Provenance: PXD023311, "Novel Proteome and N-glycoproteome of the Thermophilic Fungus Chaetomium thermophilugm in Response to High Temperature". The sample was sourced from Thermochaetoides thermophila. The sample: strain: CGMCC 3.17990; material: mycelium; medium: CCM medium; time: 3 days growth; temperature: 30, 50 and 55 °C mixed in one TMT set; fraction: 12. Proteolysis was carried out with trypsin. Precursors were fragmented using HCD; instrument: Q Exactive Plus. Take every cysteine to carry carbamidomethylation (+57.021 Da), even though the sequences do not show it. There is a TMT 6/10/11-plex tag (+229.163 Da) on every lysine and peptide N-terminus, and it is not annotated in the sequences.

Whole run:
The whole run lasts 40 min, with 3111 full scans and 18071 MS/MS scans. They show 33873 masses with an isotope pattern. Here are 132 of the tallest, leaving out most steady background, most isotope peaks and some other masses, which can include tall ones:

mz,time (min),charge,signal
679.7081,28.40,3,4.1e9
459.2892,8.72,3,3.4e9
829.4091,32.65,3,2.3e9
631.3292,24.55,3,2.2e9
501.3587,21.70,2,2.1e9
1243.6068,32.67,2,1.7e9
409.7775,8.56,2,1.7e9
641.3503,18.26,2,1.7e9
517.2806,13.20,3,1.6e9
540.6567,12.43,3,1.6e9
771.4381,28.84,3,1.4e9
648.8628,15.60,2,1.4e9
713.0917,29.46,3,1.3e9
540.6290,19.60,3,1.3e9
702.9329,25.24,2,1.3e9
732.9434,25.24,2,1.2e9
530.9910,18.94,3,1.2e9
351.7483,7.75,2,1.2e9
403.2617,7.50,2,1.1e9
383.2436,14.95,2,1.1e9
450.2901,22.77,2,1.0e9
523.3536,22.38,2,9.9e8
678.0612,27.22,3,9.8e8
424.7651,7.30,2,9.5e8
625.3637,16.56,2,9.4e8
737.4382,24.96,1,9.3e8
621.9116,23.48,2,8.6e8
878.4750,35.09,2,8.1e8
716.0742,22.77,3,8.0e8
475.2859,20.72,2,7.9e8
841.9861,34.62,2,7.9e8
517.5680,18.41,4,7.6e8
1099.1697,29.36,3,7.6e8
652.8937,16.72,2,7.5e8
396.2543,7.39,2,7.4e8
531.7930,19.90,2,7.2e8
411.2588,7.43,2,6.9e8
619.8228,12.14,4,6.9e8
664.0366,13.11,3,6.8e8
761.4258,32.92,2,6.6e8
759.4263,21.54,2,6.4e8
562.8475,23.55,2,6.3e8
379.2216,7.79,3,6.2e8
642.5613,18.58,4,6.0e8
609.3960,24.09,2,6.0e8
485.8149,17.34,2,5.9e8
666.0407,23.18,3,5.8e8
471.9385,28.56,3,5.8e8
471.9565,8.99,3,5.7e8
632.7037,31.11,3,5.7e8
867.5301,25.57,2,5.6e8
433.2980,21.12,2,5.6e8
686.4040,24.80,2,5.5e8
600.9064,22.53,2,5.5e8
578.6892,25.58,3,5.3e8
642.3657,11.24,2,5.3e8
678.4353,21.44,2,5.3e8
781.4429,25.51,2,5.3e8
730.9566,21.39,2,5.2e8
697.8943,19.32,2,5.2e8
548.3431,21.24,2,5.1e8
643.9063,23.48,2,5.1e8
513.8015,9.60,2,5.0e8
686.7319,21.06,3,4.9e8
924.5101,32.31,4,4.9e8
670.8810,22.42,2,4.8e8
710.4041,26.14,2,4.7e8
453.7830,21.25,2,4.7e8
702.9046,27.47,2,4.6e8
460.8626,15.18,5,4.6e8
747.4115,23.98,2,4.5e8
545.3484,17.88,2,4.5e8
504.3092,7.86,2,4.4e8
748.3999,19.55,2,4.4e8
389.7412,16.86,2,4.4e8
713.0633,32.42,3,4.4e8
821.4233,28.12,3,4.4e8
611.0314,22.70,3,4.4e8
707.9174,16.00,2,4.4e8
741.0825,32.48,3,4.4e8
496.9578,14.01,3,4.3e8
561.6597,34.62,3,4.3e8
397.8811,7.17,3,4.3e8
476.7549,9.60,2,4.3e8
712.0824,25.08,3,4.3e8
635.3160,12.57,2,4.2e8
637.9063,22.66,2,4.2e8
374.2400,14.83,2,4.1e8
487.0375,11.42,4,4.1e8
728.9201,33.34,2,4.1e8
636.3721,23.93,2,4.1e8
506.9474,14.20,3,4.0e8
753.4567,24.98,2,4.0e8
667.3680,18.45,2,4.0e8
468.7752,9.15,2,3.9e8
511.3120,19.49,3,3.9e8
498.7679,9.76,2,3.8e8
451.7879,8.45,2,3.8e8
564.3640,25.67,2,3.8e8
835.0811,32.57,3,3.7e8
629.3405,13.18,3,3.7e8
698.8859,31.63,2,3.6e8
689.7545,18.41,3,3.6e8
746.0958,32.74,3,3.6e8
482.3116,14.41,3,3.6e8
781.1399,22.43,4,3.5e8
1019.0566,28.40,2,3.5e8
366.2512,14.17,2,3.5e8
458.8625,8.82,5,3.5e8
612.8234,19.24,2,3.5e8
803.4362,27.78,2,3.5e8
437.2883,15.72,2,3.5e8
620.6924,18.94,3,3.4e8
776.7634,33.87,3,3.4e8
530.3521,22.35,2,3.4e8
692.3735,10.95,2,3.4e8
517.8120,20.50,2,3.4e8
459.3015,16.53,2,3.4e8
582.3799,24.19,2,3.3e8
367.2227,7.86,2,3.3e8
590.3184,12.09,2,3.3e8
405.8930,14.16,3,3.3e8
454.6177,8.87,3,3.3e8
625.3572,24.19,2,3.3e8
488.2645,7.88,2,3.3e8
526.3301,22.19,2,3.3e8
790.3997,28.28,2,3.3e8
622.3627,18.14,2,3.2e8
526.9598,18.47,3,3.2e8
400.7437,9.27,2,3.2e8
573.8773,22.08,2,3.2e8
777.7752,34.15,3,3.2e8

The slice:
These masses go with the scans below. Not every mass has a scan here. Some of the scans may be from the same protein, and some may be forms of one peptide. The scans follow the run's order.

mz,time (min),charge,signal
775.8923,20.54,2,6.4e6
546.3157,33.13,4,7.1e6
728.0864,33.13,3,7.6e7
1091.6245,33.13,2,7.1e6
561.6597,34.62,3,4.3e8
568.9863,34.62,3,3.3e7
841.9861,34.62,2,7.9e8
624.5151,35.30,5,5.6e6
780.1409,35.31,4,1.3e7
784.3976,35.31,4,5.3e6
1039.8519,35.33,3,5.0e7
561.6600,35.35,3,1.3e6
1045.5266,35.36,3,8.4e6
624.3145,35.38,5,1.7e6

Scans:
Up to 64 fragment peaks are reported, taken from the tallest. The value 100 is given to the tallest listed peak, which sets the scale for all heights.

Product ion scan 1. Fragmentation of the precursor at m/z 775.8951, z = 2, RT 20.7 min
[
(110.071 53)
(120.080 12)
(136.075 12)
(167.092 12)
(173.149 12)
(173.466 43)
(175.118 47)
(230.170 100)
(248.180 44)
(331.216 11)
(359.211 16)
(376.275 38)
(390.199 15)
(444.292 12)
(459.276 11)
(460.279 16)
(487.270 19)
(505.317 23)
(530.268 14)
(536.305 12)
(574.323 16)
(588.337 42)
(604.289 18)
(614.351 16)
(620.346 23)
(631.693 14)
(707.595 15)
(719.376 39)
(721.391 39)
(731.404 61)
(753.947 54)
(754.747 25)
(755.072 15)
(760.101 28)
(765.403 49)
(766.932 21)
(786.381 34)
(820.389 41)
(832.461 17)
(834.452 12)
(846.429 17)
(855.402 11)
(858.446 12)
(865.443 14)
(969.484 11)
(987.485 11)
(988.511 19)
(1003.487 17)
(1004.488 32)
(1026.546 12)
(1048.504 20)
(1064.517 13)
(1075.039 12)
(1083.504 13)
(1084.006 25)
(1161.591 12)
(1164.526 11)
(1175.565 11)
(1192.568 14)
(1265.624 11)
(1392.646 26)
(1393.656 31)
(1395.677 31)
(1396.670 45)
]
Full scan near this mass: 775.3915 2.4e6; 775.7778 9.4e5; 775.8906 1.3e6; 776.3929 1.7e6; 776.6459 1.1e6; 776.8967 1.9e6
What it could be:
  CIAMDGTEGLVR - secure, 99%
Peak assignments: 175.12 is y1, 444.29 is y4, 731.40 is y7, 846.43 is y8, 1048.50 is y10, 1161.59 is y11, 390.20 is b1, 574.32 is b3, 820.39 is b5, 1164.53 is b9, 230.17 is whole tag
Further peaks fit a co-eluting peptide: MVQMLTNNTGVEHIQADQHTDEK (4+), giving 376.28 is y1, 460.28 is b2, 505.32 is y2, 588.34 is b3, 620.35 is y3, 719.38 is b4, 721.39 is y4, 832.46 is b5, 858.45 is y5

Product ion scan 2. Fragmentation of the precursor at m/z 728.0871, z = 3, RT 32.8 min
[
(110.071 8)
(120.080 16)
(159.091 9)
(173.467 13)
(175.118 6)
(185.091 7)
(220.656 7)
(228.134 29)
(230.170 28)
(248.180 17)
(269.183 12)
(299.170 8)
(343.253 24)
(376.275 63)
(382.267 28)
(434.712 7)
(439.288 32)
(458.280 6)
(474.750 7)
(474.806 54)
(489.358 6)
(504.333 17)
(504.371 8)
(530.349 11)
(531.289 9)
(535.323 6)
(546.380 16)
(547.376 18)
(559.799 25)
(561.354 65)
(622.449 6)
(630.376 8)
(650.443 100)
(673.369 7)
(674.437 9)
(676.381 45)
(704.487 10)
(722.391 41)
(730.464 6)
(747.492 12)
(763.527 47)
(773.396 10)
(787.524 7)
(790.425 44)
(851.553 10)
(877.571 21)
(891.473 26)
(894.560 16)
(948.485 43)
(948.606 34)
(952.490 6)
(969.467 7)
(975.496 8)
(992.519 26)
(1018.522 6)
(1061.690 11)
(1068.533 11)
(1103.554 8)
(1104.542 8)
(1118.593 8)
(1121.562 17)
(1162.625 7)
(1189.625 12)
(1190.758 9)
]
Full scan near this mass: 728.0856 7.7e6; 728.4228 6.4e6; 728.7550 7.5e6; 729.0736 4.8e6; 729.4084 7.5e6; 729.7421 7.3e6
What it could be:
  LPPILNALETTNN[+0.9840]GQK - secure, 99%
Peak assignments: 376.28 is y1, 504.33 is y2, 561.35 is y3, 676.38 is y4, 790.43 is y5, 891.47 is y6, 992.52 is y7, 1121.56 is y8, 343.25 is b1, 650.44 is b4, 763.53 is b5, 877.57 is b6, 948.61 is b7, 1061.69 is b8, 773.40 is y5-NH3, 975.50 is y7-NH3, 1103.55 is y8-H2O, 1104.54 is y8-NH3, 622.45 is a4, 228.13 is internal-LN, 299.17 is internal-LNA, 535.32 is internal-PPILN, 230.17 is whole tag

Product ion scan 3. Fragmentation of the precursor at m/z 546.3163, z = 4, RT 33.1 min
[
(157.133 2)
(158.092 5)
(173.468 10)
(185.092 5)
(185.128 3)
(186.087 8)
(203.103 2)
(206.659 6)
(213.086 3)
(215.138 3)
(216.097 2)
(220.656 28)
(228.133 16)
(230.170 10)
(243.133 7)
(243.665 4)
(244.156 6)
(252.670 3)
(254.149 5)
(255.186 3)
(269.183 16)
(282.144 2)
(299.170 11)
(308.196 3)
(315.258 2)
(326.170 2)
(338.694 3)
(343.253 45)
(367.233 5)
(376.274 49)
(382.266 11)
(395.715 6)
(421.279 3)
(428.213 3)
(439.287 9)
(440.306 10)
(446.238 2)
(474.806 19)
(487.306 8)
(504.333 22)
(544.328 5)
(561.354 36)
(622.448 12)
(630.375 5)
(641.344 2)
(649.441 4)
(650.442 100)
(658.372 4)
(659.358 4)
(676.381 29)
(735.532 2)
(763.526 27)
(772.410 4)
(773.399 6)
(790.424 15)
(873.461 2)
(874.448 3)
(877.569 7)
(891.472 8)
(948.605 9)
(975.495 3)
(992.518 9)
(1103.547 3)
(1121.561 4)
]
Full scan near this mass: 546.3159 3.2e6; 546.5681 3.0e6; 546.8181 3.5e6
The same neutral mass as scan 2, at another charge and at about the same time. Recurring here: that scan's y1, y2, y3, y4, y5, y6, y7 and y8.
What it could be:
  LPPILNALETTNN[+0.9840]GQK - secure, 99%
Peak assignments: 376.27 is y1, 504.33 is y2, 252.67 is y2^2, 561.35 is y3, 676.38 is y4, 338.69 is y4^2, 790.42 is y5, 395.72 is y5^2, 891.47 is y6, 446.24 is y6^2, 992.52 is y7, 1121.56 is y8, 343.25 is b1, 440.31 is b2, 650.44 is b4, 763.53 is b5, 877.57 is b6, 948.61 is b7, 487.31 is y2-NH3, 244.16 is y2-NH3^2, 544.33 is y3-NH3, 658.37 is y4-H2O, 659.36 is y4-NH3, 773.40 is y5-NH3, 873.46 is y6-H2O, 874.45 is y6-NH3, 975.50 is y7-NH3, 1103.55 is y8-H2O, 315.26 is a1, 622.45 is a4, 735.53 is a5, 157.13 is internal-AL-CO, 158.09 is internal-NA-CO, 185.09 is internal-TT-H2O, 185.13 is internal-AL, 186.09 is internal-NA, 203.10 is internal-TT, 215.14 is internal-LE-CO, 216.10 is internal-TN, 228.13 is internal-LN, 243.13 is internal-LE, 299.17 is internal-LNA, 308.20 is internal-PPI, 421.28 is internal-PPIL, 428.21 is internal-NALE, 230.17 is whole tag

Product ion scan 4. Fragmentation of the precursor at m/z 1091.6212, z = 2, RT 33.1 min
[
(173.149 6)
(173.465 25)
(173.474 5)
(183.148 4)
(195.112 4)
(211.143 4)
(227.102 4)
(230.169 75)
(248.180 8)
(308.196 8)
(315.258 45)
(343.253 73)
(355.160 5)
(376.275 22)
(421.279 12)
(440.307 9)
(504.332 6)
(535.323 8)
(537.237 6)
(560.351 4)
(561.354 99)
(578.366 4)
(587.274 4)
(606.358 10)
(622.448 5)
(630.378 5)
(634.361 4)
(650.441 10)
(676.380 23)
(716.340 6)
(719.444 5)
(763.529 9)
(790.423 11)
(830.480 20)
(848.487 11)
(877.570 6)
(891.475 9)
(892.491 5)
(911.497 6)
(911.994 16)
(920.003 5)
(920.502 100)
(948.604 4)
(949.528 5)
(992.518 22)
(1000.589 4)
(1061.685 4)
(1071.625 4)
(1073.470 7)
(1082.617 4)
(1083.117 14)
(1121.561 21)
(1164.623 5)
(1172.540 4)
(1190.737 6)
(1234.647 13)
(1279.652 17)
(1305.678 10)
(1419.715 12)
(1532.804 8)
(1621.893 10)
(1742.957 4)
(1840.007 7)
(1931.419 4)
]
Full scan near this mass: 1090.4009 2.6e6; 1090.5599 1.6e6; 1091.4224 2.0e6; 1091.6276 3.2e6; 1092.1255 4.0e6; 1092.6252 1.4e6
Same neutral mass as scan 3, in a different charge state and at about the same time. The peaks in common include that scan's y1, y2, y3, y4, y5, y6, y7 and y8.
What it could be:
  LPPILNALETTNN[+0.9840]GQK - secure, 99%
Peak assignments: 376.28 is y1, 504.33 is y2, 561.35 is y3, 676.38 is y4, 790.42 is y5, 891.48 is y6, 992.52 is y7, 1121.56 is y8, 1234.65 is y9, 1305.68 is y10, 1419.72 is y11, 1532.80 is y12, 1742.96 is y14, 1840.01 is y15, 920.50 is y15^2, 343.25 is b1, 440.31 is b2, 650.44 is b4, 763.53 is b5, 877.57 is b6, 948.60 is b7, 1061.69 is b8, 1190.74 is b9, 1621.89 is b13, 911.50 is y15-H2O^2, 911.99 is y15-NH3^2, 315.26 is a1, 622.45 is a4, 1082.62 is p-H2O^2, 1083.12 is p-NH3^2, 183.15 is internal-PI-CO, 195.11 is internal-PP, 211.14 is internal-PI, 308.20 is internal-PPI, 421.28 is internal-PPIL, 535.32 is internal-PPILN, 606.36 is internal-PPILNA, 230.17 is whole tag

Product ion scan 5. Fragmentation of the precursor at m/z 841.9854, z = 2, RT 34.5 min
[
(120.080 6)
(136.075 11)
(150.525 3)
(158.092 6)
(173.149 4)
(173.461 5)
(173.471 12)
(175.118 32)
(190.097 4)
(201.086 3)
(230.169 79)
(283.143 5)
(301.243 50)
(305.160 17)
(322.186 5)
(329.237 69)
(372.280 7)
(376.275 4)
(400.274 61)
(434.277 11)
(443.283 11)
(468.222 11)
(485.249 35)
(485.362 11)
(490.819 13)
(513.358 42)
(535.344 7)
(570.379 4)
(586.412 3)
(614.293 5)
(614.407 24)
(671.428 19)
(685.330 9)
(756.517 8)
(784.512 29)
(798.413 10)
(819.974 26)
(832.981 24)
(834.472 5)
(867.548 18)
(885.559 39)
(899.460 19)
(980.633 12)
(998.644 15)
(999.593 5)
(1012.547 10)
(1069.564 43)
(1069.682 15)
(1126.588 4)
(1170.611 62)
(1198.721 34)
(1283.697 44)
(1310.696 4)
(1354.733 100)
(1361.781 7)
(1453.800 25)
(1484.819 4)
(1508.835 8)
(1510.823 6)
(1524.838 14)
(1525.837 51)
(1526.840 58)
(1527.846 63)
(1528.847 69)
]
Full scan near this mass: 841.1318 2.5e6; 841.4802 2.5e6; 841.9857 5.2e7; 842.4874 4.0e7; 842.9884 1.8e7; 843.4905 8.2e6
What it could be:
  VALTGLTIAEYFR - secure, 99%
Peak assignments: 175.12 is y1, 322.19 is y2, 485.25 is y3, 614.29 is y4, 685.33 is y5, 798.41 is y6, 899.46 is y7, 1012.55 is y8, 1069.56 is y9, 1170.61 is y10, 1283.70 is y11, 1354.73 is y12, 329.24 is b1, 400.27 is b2, 513.36 is b3, 614.41 is b4, 671.43 is b5, 784.51 is b6, 885.56 is b7, 998.64 is b8, 1069.68 is b9, 1198.72 is b10, 1361.78 is b11, 158.09 is y1-NH3, 305.16 is y2-NH3, 468.22 is y3-NH3, 867.55 is b7-H2O, 980.63 is b8-H2O, 301.24 is a1, 372.28 is a2, 485.36 is a3, 586.41 is a4, 756.52 is a6, 832.98 is p-H2O^2, 201.09 is internal-AE, 120.08 is imm F, 136.08 is imm Y, 230.17 is whole tag

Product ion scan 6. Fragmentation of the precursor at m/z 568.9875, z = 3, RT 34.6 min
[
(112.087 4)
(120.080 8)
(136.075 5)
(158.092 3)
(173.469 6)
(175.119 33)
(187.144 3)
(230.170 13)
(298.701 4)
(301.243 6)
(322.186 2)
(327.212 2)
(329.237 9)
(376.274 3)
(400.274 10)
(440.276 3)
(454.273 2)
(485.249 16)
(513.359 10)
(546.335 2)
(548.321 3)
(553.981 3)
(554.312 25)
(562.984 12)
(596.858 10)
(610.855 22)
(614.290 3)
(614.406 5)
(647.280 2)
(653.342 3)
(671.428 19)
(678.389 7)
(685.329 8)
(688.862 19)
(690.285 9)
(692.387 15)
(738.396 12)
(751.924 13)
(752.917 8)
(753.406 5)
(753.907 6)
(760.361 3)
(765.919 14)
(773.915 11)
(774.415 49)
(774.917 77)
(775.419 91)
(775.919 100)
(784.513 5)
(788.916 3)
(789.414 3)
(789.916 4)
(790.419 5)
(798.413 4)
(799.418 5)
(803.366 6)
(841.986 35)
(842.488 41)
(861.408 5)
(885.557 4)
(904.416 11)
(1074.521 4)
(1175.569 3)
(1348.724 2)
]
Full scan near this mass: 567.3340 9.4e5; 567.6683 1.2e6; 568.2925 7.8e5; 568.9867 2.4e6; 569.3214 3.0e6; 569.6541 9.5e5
What it could be: unknown

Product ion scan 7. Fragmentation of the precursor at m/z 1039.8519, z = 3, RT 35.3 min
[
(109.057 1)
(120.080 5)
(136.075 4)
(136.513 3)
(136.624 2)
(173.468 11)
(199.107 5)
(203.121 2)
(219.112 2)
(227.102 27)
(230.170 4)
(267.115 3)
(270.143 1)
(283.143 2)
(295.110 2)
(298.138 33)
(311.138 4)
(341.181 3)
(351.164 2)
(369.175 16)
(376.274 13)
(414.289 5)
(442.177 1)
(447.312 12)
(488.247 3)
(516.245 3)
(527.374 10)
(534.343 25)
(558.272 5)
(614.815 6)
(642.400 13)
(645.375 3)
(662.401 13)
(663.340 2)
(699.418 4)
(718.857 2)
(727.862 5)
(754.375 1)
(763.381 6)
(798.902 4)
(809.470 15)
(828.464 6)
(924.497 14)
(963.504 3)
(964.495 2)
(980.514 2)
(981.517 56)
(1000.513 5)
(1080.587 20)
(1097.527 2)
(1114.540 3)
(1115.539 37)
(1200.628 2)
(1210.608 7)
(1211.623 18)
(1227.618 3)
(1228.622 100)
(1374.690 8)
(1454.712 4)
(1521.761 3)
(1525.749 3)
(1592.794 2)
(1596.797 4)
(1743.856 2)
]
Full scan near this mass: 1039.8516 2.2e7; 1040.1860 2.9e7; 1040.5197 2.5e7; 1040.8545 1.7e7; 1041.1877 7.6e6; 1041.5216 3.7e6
What it could be:
  AILN[+0.9840]GEGDDLPEAAFYMVGDFQSAK - secure, 99%
Peak assignments: 376.27 is y1, 447.31 is y2, 534.34 is y3, 662.40 is y4, 809.47 is y5, 924.50 is y6, 981.52 is y7, 1080.59 is y8, 1211.62 is y9, 1374.69 is y10, 1521.76 is y11, 1592.79 is y12, 414.29 is b2, 527.37 is b3, 642.40 is b4, 699.42 is b5, 828.46 is b6, 1000.51 is b8, 1115.54 is b9, 1228.62 is b10, 1454.71 is b12, 1525.75 is b13, 1596.80 is b14, 1743.86 is b15, 645.38 is y4-NH3, 963.50 is y7-H2O, 964.50 is y7-NH3, 1097.53 is b9-H2O, 1210.61 is b10-H2O, 1200.63 is a10, 199.11 is internal-PE-CO, 219.11 is internal-AF, 227.10 is internal-PE, 267.12 is internal-YM-CO, 283.14 is internal-FY-CO, 295.11 is internal-YM, 298.14 is internal-PEA, 311.14 is internal-FY, 369.18 is internal-PEAA, 442.18 is internal-FYM, 516.25 is internal-PEAAF, 120.08 is imm F, 136.08 is imm Y, 230.17 is whole tag

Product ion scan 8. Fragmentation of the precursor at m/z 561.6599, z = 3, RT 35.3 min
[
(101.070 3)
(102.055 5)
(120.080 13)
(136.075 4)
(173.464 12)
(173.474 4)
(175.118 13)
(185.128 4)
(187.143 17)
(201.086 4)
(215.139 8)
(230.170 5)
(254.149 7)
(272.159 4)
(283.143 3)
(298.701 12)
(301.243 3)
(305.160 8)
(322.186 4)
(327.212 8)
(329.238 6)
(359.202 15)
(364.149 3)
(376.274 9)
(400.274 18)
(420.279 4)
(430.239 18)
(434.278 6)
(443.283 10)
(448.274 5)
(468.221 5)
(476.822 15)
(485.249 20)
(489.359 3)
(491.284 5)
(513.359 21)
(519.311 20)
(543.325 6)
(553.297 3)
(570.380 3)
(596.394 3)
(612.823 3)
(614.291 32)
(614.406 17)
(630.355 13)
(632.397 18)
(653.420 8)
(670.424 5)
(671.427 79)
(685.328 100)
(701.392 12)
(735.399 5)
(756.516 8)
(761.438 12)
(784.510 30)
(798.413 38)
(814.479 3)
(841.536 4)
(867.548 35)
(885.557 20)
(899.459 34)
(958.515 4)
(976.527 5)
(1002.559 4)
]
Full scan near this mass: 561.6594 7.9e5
The same neutral mass as scan 5, at another charge. The peaks in common include that scan's b7, y1, y2, y3, y4, y5, y6 and y7.
What it could be:
  VALTGLTIAEYFR - secure, 99%
Peak assignments: 175.12 is y1, 322.19 is y2, 485.25 is y3, 614.29 is y4, 685.33 is y5, 798.41 is y6, 899.46 is y7, 329.24 is b1, 400.27 is b2, 513.36 is b3, 614.41 is b4, 671.43 is b5, 784.51 is b6, 885.56 is b7, 305.16 is y2-NH3, 468.22 is y3-NH3, 596.39 is b4-H2O, 653.42 is b5-H2O, 867.55 is b7-H2O, 301.24 is a1, 756.52 is a6, 185.13 is internal-AL, 187.14 is internal-LT-CO, 201.09 is internal-AE, 215.14 is internal-LT, 254.15 is internal-LTG-H2O, 272.16 is internal-LTG, 364.15 is internal-AEY, 102.06 is imm E, 120.08 is imm F, 136.08 is imm Y, 230.17 is whole tag

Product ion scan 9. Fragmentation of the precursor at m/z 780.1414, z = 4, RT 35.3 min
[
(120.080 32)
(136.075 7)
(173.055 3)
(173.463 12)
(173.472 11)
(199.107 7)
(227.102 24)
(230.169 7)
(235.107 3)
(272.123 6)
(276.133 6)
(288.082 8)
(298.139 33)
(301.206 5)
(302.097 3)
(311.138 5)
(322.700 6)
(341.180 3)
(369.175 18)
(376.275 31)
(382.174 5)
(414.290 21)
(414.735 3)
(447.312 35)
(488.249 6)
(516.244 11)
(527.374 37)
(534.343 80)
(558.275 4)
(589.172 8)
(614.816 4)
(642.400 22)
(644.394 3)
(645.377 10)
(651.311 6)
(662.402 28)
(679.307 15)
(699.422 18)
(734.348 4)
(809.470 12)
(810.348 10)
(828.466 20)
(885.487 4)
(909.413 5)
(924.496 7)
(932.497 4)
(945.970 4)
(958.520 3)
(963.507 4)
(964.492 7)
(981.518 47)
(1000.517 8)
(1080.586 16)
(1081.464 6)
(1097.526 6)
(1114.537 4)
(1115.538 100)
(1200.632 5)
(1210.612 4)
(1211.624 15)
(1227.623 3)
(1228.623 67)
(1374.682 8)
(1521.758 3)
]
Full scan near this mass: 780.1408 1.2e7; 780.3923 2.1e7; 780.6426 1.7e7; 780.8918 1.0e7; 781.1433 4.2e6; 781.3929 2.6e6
The same neutral mass as scan 7, in a different charge state and at about the same time. The peaks in common include that scan's y4, y5, y6, y7, y8, y9, y10 and y11.
What it could be:
  AILN[+0.9840]GEGDDLPEAAFYMVGDFQSAK - secure, 99%
Peak assignments: 376.28 is y1, 447.31 is y2, 534.34 is y3, 662.40 is y4, 809.47 is y5, 924.50 is y6, 981.52 is y7, 1080.59 is y8, 1211.62 is y9, 1374.68 is y10, 1521.76 is y11, 301.21 is b1, 414.29 is b2, 527.37 is b3, 642.40 is b4, 699.42 is b5, 828.47 is b6, 885.49 is b7, 1000.52 is b8, 1115.54 is b9, 1228.62 is b10, 644.39 is y4-H2O, 645.38 is y4-NH3, 322.70 is y4-H2O^2, 963.51 is y7-H2O, 964.49 is y7-NH3, 1097.53 is b9-H2O, 1210.61 is b10-H2O, 1200.63 is a10, 173.06 is internal-N[+0.9840]G, 199.11 is internal-PE-CO, 227.10 is internal-PE, 272.12 is internal-EAA, 276.13 is internal-FQ, 288.08 is internal-GDD, 298.14 is internal-PEA, 302.10 is internal-N[+0.9840]GE, 311.14 is internal-FY, 369.18 is internal-PEAA, 382.17 is internal-AFY, 516.24 is internal-PEAAF, 679.31 is internal-PEAAFY, 120.08 is imm F, 136.08 is imm Y, 230.17 is whole tag

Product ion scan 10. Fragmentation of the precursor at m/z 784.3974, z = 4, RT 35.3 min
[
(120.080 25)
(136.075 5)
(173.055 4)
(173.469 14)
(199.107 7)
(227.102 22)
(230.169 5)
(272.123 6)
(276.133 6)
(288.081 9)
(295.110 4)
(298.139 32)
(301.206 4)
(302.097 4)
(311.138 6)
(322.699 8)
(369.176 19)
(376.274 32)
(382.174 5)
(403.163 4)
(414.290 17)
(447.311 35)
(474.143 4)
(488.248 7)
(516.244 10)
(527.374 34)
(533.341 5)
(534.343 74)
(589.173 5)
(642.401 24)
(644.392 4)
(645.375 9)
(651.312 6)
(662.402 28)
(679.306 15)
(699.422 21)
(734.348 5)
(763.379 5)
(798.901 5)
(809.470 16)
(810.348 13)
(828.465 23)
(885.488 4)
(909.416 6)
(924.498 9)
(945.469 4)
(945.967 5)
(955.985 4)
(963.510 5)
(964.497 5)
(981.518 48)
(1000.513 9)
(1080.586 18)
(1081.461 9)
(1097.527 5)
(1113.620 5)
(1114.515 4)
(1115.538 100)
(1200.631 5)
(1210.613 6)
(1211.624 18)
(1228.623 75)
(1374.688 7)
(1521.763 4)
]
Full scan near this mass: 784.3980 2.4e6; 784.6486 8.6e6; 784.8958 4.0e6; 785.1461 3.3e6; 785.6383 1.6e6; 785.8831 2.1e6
What it could be:
  AILN[+0.9840]GEGDDLPEAAFYM[+15.9949]VGDFQSAK as its M+1 isotope - probable, 90%
Peak assignments: 376.27 is y1, 447.31 is y2, 534.34 is y3, 662.40 is y4, 809.47 is y5, 924.50 is y6, 981.52 is y7, 1080.59 is y8, 301.21 is b1, 414.29 is b2, 527.37 is b3, 642.40 is b4, 699.42 is b5, 828.47 is b6, 885.49 is b7, 1000.51 is b8, 1115.54 is b9, 1228.62 is b10, 644.39 is y4-H2O, 645.38 is y4-NH3, 322.70 is y4-H2O^2, 963.51 is y7-H2O, 964.50 is y7-NH3, 1097.53 is b9-H2O, 1210.61 is b10-H2O, 1200.63 is a10, 173.06 is internal-N[+0.9840]G, 199.11 is internal-PE-CO, 227.10 is internal-PE, 272.12 is internal-EAA, 276.13 is internal-FQ, 288.08 is internal-GDD, 298.14 is internal-PEA, 302.10 is internal-N[+0.9840]GE, 311.14 is internal-FY, 369.18 is internal-PEAA, 382.17 is internal-AFY, 516.24 is internal-PEAAF, 679.31 is internal-PEAAFY, 120.08 is imm F, 136.08 is imm Y, 230.17 is whole tag, 1211.62 is b10-H2O+i

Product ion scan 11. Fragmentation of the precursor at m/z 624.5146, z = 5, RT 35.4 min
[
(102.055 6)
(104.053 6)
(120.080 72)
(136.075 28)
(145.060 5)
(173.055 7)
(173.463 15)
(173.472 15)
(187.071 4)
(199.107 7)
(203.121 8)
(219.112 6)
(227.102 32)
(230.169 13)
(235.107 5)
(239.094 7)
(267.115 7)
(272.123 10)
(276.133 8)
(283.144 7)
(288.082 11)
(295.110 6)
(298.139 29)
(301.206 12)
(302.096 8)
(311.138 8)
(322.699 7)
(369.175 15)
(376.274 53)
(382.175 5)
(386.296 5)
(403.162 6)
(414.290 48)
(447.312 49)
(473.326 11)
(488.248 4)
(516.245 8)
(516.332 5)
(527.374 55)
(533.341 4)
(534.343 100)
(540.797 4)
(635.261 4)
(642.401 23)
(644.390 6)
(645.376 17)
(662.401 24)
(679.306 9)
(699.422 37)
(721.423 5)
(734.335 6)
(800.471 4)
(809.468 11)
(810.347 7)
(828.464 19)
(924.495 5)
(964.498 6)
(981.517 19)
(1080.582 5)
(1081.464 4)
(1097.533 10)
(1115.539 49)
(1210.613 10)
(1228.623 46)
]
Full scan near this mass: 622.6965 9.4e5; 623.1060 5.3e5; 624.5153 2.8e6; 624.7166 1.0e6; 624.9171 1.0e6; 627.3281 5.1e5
What it could be:
  AILN[+0.9840]GEGDDLPEAAFYMVGDFQSAK as its M+1 isotope - probable, 90%
Peak assignments: 376.27 is y1, 447.31 is y2, 534.34 is y3, 662.40 is y4, 809.47 is y5, 924.50 is y6, 981.52 is y7, 1080.58 is y8, 540.80 is y8^2, 301.21 is b1, 414.29 is b2, 527.37 is b3, 642.40 is b4, 699.42 is b5, 828.46 is b6, 1115.54 is b9, 1228.62 is b10, 516.33 is y3-H2O, 644.39 is y4-H2O, 645.38 is y4-NH3, 322.70 is y4-H2O^2, 964.50 is y7-NH3, 1097.53 is b9-H2O, 1210.61 is b10-H2O, 386.30 is a2, 800.47 is a6, 145.06 is internal-N[+0.9840]G-CO, 173.06 is internal-N[+0.9840]G, 187.07 is internal-GE, 199.11 is internal-PE-CO, 219.11 is internal-AF, 227.10 is internal-PE, 267.12 is internal-YM-CO, 272.12 is internal-EAA, 276.13 is internal-FQ, 283.14 is internal-FY-CO, 288.08 is internal-GDD, 295.11 is internal-YM, 298.14 is internal-PEA, 302.10 is internal-N[+0.9840]GE, 311.14 is internal-FY, 369.18 is internal-PEAA, 382.18 is internal-AFY, 403.16 is internal-MVGD, 516.25 is internal-PEAAF, 679.31 is internal-PEAAFY, 102.06 is imm E, 104.05 is imm M, 120.08 is imm F, 136.08 is imm Y, 230.17 is whole tag

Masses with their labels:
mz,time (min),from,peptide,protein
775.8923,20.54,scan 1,CIAMDGTEGLVR,ATP synthase subunit beta (G0RYC9)
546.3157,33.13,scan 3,LPPILNALETTNN[+0.9840]GQK,ATP synthase subunit beta (G0RYC9)
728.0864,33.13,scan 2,LPPILNALETTNN[+0.9840]GQK,ATP synthase subunit beta (G0RYC9)
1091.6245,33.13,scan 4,LPPILNALETTNN[+0.9840]GQK,ATP synthase subunit beta (G0RYC9)
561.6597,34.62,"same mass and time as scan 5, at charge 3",VALTGLTIAEYFR,ATP synthase subunit beta (G0RYC9)
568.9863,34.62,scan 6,unknown,-
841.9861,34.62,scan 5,VALTGLTIAEYFR,ATP synthase subunit beta (G0RYC9)
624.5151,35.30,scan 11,AILN[+0.9840]GEGDDLPEAAFYMVGDFQSAK as its M+1 isotope,ATP synthase subunit beta (G0RYC9)
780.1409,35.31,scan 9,AILN[+0.9840]GEGDDLPEAAFYMVGDFQSAK,ATP synthase subunit beta (G0RYC9)
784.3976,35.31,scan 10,AILN[+0.9840]GEGDDLPEAAFYM[+15.9949]VGDFQSAK as its M+1 isotope,ATP synthase subunit beta (G0RYC9)
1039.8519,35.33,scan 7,AILN[+0.9840]GEGDDLPEAAFYMVGDFQSAK,ATP synthase subunit beta (G0RYC9)
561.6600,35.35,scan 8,VALTGLTIAEYFR,ATP synthase subunit beta (G0RYC9)
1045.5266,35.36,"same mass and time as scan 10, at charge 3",AILN[+0.9840]GEGDDLPEAAFYM[+15.9949]VGDFQSAK as its M+1 isotope,ATP synthase subunit beta (G0RYC9)
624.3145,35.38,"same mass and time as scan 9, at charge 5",AILN[+0.9840]GEGDDLPEAAFYMVGDFQSAK,ATP synthase subunit beta (G0RYC9)

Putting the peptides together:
- Scans 1, 2, 3, 4, 5, 7, 8, 9, 10 and 11: 4 peptides of ATP synthase subunit beta (CTHT_0006240, G0RYC9, Chaetomium thermophilum). These scans cover residues 72-87, 103-114, 274-286 and 485-509 of its 524 residues.